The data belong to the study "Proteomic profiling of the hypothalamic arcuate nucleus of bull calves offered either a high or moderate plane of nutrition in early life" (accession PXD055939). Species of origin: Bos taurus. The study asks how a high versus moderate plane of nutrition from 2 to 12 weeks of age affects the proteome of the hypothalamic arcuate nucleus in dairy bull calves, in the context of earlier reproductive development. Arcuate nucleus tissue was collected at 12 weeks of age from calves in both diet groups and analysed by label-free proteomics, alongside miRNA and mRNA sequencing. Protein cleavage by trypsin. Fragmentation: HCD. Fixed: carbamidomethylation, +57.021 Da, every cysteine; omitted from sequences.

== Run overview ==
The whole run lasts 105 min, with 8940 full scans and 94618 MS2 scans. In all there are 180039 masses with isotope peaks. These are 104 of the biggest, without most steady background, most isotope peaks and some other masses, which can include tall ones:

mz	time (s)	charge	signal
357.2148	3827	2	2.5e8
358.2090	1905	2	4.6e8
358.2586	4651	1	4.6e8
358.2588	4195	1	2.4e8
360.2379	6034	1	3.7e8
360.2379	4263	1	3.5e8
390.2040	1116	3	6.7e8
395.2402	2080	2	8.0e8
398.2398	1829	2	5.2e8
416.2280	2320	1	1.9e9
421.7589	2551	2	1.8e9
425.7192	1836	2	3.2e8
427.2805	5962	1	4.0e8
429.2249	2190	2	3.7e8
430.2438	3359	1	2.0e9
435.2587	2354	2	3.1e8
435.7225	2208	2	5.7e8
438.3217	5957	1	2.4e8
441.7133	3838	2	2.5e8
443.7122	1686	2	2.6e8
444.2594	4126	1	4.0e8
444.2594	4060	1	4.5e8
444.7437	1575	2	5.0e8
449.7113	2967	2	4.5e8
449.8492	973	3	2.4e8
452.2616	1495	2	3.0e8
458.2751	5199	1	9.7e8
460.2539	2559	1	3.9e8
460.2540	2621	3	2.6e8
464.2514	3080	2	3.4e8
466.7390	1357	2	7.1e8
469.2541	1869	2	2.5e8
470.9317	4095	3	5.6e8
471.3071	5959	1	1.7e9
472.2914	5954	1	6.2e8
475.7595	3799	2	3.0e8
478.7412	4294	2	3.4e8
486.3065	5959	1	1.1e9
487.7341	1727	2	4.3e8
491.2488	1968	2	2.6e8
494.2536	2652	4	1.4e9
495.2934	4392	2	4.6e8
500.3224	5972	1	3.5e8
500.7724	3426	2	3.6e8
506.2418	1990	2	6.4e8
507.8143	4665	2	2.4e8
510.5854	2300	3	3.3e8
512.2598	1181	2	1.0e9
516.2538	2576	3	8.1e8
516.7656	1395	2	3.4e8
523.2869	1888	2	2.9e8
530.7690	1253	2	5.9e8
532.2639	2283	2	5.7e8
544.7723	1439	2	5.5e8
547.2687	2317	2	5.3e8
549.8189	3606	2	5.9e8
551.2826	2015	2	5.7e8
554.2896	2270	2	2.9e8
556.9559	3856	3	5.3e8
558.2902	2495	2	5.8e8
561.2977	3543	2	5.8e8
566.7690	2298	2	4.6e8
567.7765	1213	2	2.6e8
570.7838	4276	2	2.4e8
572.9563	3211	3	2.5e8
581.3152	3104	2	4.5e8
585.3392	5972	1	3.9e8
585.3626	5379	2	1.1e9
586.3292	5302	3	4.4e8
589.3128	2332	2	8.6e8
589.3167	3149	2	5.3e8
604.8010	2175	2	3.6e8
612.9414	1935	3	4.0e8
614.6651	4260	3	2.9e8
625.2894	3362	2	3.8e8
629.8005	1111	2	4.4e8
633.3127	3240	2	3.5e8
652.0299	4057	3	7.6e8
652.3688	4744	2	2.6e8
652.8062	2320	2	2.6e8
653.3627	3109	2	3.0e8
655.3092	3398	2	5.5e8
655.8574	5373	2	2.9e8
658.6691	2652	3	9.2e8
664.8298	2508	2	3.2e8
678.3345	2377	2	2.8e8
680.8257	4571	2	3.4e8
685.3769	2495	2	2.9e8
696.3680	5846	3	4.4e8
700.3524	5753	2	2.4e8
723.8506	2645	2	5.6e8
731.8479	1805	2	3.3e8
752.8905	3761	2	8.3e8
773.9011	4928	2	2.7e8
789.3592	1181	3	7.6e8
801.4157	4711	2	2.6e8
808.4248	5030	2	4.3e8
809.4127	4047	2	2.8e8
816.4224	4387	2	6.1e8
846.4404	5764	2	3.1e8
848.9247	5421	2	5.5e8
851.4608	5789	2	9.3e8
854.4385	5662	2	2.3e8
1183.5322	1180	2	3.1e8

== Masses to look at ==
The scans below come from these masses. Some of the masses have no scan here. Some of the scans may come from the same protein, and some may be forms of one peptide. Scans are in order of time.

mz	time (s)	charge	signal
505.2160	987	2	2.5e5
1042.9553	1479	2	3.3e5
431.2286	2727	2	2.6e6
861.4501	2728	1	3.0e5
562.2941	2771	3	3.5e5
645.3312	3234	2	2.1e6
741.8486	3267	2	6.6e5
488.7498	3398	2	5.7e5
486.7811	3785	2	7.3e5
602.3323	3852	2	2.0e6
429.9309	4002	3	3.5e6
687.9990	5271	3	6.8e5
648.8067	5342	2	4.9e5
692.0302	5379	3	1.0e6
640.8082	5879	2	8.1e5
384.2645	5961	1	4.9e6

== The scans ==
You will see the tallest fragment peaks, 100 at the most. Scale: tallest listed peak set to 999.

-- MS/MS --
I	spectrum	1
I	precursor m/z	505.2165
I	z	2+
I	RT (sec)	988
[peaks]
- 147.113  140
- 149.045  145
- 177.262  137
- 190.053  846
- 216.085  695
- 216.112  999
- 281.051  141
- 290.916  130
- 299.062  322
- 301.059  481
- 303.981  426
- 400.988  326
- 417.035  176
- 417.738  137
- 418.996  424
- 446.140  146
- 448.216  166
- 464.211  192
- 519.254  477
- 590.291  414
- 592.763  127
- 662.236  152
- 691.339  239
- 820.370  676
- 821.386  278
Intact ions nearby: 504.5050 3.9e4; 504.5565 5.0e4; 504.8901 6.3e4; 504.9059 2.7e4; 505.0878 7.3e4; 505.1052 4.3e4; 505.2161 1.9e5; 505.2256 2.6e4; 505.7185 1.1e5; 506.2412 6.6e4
Fragment annotation:
y4: 448.216
y5: 519.254
y6: 590.291
y7: 691.339
b1: 190.053
ID: [Acetyl]-M[Oxidation]ETAAGSER
Conf.: confident, 99%
Also possible: none
Protein: Transmembrane protein 163 (TMEM163, A6QQX9)

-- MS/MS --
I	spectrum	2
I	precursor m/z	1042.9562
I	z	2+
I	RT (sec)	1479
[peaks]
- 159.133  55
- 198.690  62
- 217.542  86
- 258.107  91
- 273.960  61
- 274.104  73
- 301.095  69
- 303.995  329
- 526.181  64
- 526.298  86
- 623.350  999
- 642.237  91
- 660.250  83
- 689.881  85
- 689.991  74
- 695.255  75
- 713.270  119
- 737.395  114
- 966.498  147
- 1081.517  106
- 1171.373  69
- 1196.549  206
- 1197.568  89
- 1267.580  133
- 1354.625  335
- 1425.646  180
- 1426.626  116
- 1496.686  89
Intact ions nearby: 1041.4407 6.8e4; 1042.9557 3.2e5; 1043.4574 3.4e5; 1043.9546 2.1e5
Fragment annotation:
y6: 526.298
y7: 623.350
y8: 737.395
y11: 966.498
y12: 1081.517
y13: 1196.549
y14: 1267.580
y15: 1354.625
y16: 1425.646
y17: 1496.686
b3: 274.104
b7: 660.250
b7-H2O: 642.237
b8-H2O: 713.270
internal GEA: 258.107
ID: SEGEGEAASADDGTANPPGAGPK
Conf.: confident, 99%
Also possible: none
Protein: BRISC and BRCA1-A complex member 1 (BABAM1, Q08E57)

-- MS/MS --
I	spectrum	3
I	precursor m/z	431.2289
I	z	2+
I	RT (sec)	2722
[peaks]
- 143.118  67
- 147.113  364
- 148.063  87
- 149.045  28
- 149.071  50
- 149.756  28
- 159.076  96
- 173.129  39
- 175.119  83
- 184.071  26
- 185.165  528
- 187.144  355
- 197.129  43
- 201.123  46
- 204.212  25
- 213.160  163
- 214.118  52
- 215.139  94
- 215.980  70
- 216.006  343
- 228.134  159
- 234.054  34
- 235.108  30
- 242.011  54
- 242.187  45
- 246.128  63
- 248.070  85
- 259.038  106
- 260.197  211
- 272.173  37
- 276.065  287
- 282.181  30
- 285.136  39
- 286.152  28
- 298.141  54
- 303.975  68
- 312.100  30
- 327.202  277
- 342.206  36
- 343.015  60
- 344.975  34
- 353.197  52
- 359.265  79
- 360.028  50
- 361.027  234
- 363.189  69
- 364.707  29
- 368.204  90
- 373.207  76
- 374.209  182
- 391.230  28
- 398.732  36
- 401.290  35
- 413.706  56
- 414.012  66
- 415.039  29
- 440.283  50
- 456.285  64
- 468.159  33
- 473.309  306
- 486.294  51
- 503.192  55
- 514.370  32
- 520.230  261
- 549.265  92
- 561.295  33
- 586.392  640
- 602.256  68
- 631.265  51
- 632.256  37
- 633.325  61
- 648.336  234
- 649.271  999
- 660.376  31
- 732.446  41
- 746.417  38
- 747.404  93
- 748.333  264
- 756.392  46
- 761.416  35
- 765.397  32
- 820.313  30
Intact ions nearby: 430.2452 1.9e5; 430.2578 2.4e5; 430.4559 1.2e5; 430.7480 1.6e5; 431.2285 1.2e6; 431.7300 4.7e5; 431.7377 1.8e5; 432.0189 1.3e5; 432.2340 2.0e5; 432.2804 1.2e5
Fragment annotation:
y1: 147.113
y2: 260.197
y3: 359.265
y4: 473.309
y5: 586.392
y6: 746.417
b2: 276.065
b4: 503.192
b5: 602.256
y2-H2O: 242.187
y4-NH3: 456.285
a2: 248.070
internal LNV: 327.202
ID: DCLNVLK
Conf.: confident, 99%
Also possible: none
Protein: Prefoldin subunit 5 (PFDN5, Q8HYI9)
Probable co-eluting peptide: TLVWSEK [z=2] - b2 215.139, y3 363.189, y4 549.265, y5 648.336, y6 761.416

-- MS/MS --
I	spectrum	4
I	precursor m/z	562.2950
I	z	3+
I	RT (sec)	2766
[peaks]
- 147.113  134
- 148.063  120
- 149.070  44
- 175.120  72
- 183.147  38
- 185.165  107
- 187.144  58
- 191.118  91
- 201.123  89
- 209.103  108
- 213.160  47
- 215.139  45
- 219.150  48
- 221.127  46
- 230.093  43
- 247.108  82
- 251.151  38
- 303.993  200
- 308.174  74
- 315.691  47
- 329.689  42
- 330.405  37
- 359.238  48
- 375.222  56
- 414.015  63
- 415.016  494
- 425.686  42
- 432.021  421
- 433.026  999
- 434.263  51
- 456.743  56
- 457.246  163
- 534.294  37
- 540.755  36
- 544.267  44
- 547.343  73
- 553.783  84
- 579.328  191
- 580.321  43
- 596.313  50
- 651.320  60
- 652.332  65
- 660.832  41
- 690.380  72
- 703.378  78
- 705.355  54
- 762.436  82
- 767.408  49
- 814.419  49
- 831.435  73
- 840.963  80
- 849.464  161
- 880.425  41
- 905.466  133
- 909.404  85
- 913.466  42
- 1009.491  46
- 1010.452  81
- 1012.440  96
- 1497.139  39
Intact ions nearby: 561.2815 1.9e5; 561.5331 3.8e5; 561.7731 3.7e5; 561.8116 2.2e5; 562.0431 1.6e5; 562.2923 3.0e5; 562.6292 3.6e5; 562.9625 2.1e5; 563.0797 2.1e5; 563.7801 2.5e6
Fragment annotation:
y1: 147.113
y4: 434.263
y5: 547.343
y7: 762.436
y8: 849.464
y9: 1009.491
y10²⁺: 553.783
b2: 209.103
b3: 308.174
b6: 579.328
b7-H2O²⁺: 329.689
b13-H2O²⁺: 660.832
ID: AHVIGTPCSSQISSLK
Conf.: confident, 99%
Also possible: none
Protein: Oligodendrocyte-myelin glycoprotein (OMG, F6Q889)

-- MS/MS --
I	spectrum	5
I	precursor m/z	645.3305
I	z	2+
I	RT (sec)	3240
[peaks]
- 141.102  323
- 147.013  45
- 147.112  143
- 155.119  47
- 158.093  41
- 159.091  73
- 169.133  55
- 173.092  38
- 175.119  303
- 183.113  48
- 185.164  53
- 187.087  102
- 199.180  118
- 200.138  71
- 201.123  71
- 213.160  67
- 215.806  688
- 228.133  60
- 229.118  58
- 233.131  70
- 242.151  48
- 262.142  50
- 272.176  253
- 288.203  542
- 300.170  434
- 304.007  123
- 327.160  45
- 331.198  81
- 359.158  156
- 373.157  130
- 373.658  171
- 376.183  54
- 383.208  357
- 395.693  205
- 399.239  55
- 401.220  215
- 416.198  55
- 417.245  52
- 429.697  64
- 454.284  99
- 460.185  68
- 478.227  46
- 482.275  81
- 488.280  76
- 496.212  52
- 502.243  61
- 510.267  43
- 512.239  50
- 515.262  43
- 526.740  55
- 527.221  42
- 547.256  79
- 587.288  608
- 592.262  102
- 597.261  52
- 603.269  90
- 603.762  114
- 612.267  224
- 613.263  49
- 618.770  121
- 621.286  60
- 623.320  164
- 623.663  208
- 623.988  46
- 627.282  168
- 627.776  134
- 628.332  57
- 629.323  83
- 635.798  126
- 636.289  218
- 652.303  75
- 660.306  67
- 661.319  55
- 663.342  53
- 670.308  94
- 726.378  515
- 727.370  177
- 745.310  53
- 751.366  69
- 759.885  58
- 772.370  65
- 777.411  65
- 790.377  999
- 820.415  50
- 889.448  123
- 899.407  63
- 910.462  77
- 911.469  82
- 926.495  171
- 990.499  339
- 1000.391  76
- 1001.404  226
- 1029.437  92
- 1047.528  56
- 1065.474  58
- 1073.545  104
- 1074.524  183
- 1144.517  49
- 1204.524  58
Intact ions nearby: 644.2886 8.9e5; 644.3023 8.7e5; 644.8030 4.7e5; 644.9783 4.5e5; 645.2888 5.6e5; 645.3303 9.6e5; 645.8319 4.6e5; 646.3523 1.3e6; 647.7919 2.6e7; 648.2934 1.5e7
Fragment annotation:
y1: 147.112
y3: 331.198
y7: 790.377
y7²⁺: 395.693
y8: 889.448
y9: 990.499
b2: 300.170
b3: 401.220
y6-CH4SO: 629.323
y7-CH4SO: 726.378
y7-H2O: 772.370
y9-CH4SO: 926.495
b3-H2O: 383.208
b4-H2O: 482.275
a2: 272.176
internal PTNM[Oxidation]: 460.185
immonium W: 159.091
ID: LWTVPTNM[Oxidation]PSK
Conf.: confident, 99%
Also possible: none
Protein: Oligodendrocyte-myelin glycoprotein (OMG, F6Q889)

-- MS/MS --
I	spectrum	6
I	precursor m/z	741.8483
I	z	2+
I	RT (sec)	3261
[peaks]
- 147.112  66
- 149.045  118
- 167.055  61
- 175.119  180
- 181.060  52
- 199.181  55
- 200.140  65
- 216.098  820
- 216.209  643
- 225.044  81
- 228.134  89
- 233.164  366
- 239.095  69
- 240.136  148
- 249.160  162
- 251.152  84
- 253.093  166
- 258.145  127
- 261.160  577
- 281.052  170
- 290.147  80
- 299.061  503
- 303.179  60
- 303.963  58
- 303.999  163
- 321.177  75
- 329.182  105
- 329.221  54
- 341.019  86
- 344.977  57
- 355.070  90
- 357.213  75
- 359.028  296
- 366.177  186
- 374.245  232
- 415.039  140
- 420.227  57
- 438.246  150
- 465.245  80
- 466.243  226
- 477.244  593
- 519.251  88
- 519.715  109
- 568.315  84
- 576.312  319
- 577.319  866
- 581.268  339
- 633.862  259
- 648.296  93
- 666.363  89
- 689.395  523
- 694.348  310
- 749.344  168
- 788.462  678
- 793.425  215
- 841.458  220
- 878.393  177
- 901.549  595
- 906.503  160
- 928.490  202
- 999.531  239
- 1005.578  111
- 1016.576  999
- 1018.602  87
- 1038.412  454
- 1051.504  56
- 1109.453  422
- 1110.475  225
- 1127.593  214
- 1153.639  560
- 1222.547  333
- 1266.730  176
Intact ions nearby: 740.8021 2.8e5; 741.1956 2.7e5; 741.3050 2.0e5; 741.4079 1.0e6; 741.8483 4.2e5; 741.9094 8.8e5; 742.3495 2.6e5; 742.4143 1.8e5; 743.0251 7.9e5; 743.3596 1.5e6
Fragment annotation:
y1: 175.119
y2: 303.179
y4: 519.251
y5: 648.296
y6: 749.344
y7: 878.393
y8: 1038.412
y8²⁺: 519.715
y9: 1109.453
y10: 1222.547
b2: 261.160
b3: 374.245
a2: 233.164
ID: FLLACETESEQR
Conf.: confident, 99%
Also possible: none
Protein: ArfGAP with dual PH domains 1 (ADAP1, A0AAA9TDE4)

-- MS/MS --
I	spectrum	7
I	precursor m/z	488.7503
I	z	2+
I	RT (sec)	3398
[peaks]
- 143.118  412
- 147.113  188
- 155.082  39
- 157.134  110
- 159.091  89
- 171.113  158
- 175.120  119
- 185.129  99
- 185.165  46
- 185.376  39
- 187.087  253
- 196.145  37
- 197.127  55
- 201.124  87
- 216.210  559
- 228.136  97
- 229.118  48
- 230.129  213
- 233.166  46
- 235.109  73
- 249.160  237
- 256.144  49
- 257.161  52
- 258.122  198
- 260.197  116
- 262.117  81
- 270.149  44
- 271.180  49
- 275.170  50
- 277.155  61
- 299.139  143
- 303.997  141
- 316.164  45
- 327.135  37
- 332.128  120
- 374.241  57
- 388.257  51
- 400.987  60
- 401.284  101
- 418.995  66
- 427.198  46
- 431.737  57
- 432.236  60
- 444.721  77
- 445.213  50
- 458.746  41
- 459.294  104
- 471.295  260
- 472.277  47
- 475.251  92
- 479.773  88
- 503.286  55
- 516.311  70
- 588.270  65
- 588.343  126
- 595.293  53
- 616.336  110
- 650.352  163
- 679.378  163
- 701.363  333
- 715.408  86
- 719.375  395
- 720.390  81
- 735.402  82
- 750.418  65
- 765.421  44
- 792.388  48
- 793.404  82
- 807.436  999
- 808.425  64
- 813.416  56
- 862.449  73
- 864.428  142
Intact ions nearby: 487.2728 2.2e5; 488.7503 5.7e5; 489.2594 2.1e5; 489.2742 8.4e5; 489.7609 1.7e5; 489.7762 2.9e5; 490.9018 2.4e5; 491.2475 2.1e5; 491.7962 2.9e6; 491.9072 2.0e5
Fragment annotation:
y1: 147.113
y2: 275.170
y3: 388.257
y4: 459.294
y5: 588.343
y6: 719.375
b2: 258.122
y2-H2O: 257.161
y6-H2O: 701.363
y7-NH3²⁺: 444.721
a2: 230.129
internal MEA: 332.128
internal MEAL: 445.213
immonium W: 159.091
ID: AWMEALQK
Conf.: confident, 99%
Also possible: none
Protein: ArfGAP with dual PH domains 1 (ADAP1, A0AAA9TDE4)

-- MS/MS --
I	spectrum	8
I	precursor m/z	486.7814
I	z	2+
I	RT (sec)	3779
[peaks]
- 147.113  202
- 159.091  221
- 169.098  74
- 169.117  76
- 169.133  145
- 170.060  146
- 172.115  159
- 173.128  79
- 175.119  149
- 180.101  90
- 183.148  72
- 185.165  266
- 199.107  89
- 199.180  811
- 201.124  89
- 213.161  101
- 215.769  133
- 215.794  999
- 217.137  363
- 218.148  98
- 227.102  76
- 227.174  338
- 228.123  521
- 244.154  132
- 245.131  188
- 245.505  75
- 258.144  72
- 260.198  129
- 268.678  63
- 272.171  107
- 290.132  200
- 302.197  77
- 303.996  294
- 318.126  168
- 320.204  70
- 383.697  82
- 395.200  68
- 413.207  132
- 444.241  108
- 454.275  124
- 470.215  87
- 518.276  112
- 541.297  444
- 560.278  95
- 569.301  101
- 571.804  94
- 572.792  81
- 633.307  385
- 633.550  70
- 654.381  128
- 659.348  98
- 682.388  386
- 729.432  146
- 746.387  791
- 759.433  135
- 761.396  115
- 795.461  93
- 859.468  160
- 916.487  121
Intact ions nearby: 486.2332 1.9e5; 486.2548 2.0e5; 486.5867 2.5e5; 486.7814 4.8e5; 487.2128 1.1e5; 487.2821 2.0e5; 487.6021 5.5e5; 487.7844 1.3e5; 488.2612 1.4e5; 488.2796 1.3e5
Fragment annotation:
y1: 175.119
y2: 272.171
y4: 518.276
y5: 633.307
y6: 746.387
y7: 859.468
b2: 227.174
y4-CH4SO: 454.275
y5-CH4SO: 569.301
y6-CH4SO: 682.388
a2: 199.180
ID: LLIDM[Oxidation]VPR
Conf.: confident, 99%
Also possible: none
Protein: Transmembrane protein 163 (TMEM163, A6QQX9)

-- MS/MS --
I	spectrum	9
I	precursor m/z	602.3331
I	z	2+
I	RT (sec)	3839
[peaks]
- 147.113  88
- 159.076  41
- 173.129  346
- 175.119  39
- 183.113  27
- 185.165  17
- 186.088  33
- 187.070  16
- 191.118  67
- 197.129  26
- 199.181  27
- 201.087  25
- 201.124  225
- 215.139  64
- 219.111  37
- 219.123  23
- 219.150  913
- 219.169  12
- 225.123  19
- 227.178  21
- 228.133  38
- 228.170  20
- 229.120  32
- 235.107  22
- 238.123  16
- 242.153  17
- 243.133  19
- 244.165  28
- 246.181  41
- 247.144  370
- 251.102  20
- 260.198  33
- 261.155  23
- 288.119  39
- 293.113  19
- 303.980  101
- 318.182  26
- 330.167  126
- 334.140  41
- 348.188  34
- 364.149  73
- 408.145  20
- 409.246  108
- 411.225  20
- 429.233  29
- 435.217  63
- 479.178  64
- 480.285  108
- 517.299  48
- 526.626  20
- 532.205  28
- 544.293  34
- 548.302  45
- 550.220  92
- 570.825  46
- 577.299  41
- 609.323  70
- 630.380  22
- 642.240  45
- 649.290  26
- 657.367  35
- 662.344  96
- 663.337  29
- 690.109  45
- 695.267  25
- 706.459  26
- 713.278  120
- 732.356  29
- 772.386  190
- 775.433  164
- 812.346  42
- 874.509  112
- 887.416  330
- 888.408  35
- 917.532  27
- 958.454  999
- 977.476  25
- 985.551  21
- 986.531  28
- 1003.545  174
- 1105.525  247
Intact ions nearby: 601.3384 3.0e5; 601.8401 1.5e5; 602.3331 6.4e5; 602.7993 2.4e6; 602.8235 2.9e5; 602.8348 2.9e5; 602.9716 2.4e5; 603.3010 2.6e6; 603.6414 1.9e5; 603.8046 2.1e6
Fragment annotation:
y1: 147.113
y2: 261.155
y3: 348.188
y4: 435.217
y5: 548.302
y6: 662.344
y7: 775.433
y8: 874.509
y9: 1003.545
b2: 201.124
b3: 330.167
b4: 429.233
y9-NH3: 986.531
b2-H2O: 183.113
b4-H2O: 411.225
a2: 173.129
ID: SLEVLNLSSNK
Conf.: confident, 99%
Also possible: none
Protein: Oligodendrocyte-myelin glycoprotein (OMG, F6Q889)

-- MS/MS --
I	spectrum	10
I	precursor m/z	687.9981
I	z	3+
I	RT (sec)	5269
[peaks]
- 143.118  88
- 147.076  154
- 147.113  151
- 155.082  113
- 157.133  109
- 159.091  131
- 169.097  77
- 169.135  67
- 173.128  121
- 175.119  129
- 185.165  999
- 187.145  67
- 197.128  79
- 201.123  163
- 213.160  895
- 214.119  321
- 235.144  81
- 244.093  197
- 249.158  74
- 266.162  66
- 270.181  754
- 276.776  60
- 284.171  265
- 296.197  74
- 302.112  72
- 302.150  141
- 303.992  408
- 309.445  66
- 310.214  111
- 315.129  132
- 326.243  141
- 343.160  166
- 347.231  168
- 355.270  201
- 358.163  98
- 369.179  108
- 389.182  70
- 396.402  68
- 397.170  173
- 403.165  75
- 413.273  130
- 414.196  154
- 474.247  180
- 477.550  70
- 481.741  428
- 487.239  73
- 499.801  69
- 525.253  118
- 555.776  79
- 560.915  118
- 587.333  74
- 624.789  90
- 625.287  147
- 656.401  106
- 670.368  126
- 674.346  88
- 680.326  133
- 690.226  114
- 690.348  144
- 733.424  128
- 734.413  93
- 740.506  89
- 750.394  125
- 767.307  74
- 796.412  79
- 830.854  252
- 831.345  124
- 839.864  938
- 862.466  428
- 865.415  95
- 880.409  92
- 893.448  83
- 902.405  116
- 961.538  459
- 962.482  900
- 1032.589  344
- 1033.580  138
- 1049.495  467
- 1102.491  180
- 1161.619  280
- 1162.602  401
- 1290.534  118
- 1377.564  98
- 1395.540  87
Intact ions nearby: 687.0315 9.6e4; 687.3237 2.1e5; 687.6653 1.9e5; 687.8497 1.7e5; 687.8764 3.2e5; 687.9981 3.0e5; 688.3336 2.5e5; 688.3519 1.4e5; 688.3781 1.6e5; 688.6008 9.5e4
Fragment annotation:
y1: 147.113
y2: 284.171
y7: 902.405
y9: 1102.491
y11: 1290.534
y12: 1377.564
y15²⁺: 839.864
b2: 213.160
b3: 270.181
y2-H2O: 266.162
y15-H2O²⁺: 830.854
y15-NH3²⁺: 831.345
a2: 185.165
internal PGF: 302.150
internal PGFS: 389.182
internal ECI: 403.165
ID: VIGLPGFSGMAEECITDHK at M+1
Conf.: confident, 99%
Also possible: none
Protein: Quinone oxidoreductase-like protein 2 (A6QQF5)

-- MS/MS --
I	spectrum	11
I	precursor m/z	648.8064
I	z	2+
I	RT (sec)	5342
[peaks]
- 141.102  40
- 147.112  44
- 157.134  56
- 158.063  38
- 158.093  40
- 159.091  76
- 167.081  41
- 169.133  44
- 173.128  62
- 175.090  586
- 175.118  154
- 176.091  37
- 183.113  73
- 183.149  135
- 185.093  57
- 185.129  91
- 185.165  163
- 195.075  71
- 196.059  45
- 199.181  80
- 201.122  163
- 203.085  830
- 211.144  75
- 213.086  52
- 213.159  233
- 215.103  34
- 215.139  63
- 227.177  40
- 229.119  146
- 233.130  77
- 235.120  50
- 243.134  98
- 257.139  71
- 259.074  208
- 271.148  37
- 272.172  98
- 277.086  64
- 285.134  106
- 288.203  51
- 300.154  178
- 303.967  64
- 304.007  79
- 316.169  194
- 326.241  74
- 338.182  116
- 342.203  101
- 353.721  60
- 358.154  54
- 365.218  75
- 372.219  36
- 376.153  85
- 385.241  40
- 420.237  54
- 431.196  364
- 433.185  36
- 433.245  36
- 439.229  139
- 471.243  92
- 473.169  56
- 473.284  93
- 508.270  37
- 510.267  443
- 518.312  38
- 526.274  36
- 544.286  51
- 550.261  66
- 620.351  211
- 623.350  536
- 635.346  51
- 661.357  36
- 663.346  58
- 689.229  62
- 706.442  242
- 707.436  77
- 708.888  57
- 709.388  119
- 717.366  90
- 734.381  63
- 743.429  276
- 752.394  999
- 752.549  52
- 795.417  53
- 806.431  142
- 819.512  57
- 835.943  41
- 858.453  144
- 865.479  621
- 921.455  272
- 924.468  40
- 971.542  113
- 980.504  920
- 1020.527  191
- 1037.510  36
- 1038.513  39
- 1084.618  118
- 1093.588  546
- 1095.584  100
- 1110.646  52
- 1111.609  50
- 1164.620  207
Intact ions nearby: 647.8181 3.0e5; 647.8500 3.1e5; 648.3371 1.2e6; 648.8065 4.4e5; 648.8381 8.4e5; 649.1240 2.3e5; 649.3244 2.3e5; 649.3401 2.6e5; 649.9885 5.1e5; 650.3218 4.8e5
Fragment annotation:
y1: 175.118
y2: 288.203
y4: 473.284
y5: 620.351
y6: 806.431
y7: 921.455
y8: 1020.527
b2: 277.086
b3: 376.153
y1-NH3: 158.093
b2-CH4SO: 213.086
b2-H2O: 259.074
b4-H2O: 473.169
immonium W: 159.091
ID: EM[Oxidation]VDWFNALR
Conf.: probable, 90%
Also possible: none
Protein: ArfGAP with dual PH domains 1 (ADAP1, A0AAA9TDE4)
Probable co-eluting peptide: MALDIEIATYR [z=2] - b2 203.085, b3 316.169, y2 338.182, b4 431.196, y3 439.229, y4 510.267, y5 623.350, y6 752.394, y7 865.479, y8 980.504, y9 1093.588, y10 1164.620

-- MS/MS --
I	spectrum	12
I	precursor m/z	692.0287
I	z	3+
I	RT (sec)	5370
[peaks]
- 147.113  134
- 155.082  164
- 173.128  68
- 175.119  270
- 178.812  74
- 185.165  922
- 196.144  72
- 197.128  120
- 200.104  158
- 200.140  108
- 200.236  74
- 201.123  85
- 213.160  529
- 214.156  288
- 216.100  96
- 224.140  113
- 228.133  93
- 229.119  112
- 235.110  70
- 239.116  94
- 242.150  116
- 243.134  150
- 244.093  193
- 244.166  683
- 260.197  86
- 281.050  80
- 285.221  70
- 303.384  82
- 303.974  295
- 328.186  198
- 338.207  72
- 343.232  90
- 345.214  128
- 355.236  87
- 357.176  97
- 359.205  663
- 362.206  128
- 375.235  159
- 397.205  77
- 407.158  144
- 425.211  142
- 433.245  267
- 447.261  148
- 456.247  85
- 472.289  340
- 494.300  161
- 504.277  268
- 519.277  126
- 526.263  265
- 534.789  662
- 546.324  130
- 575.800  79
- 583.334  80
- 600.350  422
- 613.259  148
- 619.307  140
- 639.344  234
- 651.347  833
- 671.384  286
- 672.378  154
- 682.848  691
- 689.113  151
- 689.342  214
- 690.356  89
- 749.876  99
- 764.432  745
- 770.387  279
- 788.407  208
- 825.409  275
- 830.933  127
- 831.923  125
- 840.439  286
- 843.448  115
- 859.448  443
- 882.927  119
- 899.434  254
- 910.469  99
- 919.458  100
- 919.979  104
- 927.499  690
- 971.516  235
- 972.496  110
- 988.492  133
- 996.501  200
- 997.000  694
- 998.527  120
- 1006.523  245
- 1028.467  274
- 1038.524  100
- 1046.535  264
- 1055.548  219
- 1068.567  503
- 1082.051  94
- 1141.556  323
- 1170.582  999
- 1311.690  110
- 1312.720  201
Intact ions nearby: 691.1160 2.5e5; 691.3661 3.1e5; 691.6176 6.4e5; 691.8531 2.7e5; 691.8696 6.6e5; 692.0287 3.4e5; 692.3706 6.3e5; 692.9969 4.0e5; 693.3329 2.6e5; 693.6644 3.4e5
Fragment annotation:
y1: 147.113
y2: 244.166
y3: 343.232
y10: 971.516
y11: 1068.567
y11²⁺: 534.789
b5: 689.342
b6: 788.407
b7: 859.448
b8: 1006.523
ID: FHYLQVAFPGASNADLVPK
Conf.: confident, 99%
Also possible: none
Protein: ArfGAP with dual PH domains 1 (ADAP1, A0AAA9TDE4)
Probable co-eluting peptide: VLDQYIFELSR [z=2] - y1 175.119, b2 213.160, b3 328.186, y3 375.235, b4 456.247, y4 504.277, b5 619.307, y5 651.347, y6 764.432, y7 927.499, y8 1055.548, y9 1170.582

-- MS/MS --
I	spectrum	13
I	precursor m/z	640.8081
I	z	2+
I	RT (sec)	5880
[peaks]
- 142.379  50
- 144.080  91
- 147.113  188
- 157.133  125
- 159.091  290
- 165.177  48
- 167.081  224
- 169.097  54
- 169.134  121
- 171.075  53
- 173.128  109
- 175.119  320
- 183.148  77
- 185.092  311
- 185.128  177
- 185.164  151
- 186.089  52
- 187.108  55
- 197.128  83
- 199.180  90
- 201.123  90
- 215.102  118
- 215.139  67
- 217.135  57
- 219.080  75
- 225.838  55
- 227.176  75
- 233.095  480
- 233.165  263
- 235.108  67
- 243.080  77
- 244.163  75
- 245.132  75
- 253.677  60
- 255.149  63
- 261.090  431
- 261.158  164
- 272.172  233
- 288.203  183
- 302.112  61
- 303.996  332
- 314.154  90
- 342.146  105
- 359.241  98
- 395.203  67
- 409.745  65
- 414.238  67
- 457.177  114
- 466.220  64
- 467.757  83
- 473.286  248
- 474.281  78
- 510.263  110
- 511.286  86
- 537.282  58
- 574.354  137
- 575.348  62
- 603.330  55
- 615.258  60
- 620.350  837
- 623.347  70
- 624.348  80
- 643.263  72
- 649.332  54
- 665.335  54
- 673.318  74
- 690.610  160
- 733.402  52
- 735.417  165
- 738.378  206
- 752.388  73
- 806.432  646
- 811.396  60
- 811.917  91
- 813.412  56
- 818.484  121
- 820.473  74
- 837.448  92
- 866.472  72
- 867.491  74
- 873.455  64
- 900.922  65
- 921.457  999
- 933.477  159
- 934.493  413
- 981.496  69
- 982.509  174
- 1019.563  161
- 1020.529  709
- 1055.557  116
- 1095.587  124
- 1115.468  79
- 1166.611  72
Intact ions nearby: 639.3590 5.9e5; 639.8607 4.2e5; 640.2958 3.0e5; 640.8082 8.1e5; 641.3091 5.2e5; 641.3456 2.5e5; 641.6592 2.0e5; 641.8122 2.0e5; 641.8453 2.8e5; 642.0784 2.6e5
Compared with scan 11, this peptide measures about 16.00 Da lighter. Recurring here: scan 11's y1, y2, y4, y5, y6, y7 and y8. Moved by the same mass: that scan's b2 to 261.090.
Fragment annotation:
y1: 175.119
y2: 288.203
y3: 359.241
y4: 473.286
y5: 620.350
y6: 806.432
y7: 921.457
y8: 1020.529
b2: 261.090
y5-NH3: 603.330
y6-NH3²⁺: 395.203
b2-H2O: 243.080
b3-H2O: 342.146
b4-H2O: 457.177
b5-H2O: 643.263
a2: 233.095
internal AL-CO: 157.133
internal AL: 185.128
internal NA: 186.089
internal VD-CO: 187.108
internal VD: 215.102
internal DW: 302.112
immonium W: 159.091
ID: EMVDWFNALR
Conf.: confident, 99%
Also possible: none
Protein: ArfGAP with dual PH domains 1 (ADAP1, A0AAA9TDE4)

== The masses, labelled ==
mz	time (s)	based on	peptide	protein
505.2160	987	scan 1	[Acetyl]-M[Oxidation]ETAAGSER	TMEM163
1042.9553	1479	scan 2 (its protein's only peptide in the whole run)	SEGEGEAASADDGTANPPGAGPK	BABAM1 (rests on one peptide)
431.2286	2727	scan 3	DCLNVLK	PFDN5
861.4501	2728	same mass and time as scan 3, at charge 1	DCLNVLK	PFDN5
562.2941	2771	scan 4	AHVIGTPCSSQISSLK	OMG
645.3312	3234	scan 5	LWTVPTNM[Oxidation]PSK	OMG
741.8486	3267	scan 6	FLLACETESEQR	ADAP1
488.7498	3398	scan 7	AWMEALQK	ADAP1
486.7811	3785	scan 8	LLIDM[Oxidation]VPR	TMEM163
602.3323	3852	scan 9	SLEVLNLSSNK	OMG
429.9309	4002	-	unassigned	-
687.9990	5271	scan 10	VIGLPGFSGMAEECITDHK at M+1	Quinone oxidoreductase-like protein 2 (A6QQF5)
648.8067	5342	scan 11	EM[Oxidation]VDWFNALR	ADAP1
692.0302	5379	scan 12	FHYLQVAFPGASNADLVPK	ADAP1
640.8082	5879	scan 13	EMVDWFNALR	ADAP1
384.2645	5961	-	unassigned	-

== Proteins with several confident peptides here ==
- Scans 1 and 8: 2 peptides of Transmembrane protein 163 (TMEM163, A6QQX9). These scans cover residues 1-9 and 269-276 of its 287 residues.
- Scans 4, 5 and 9: 3 peptides of Oligodendrocyte-myelin glycoprotein (OMG, F6Q889). These scans cover residues 150-171 and 250-265 of its 443 residues.
- Scans 6, 7, 11, 12 and 13: 4 peptides of ArfGAP with dual PH domains 1 (ADAP1, A0AAA9TDE4). These scans cover residues 238-247, 251-269 and 354-373 of its 394 residues.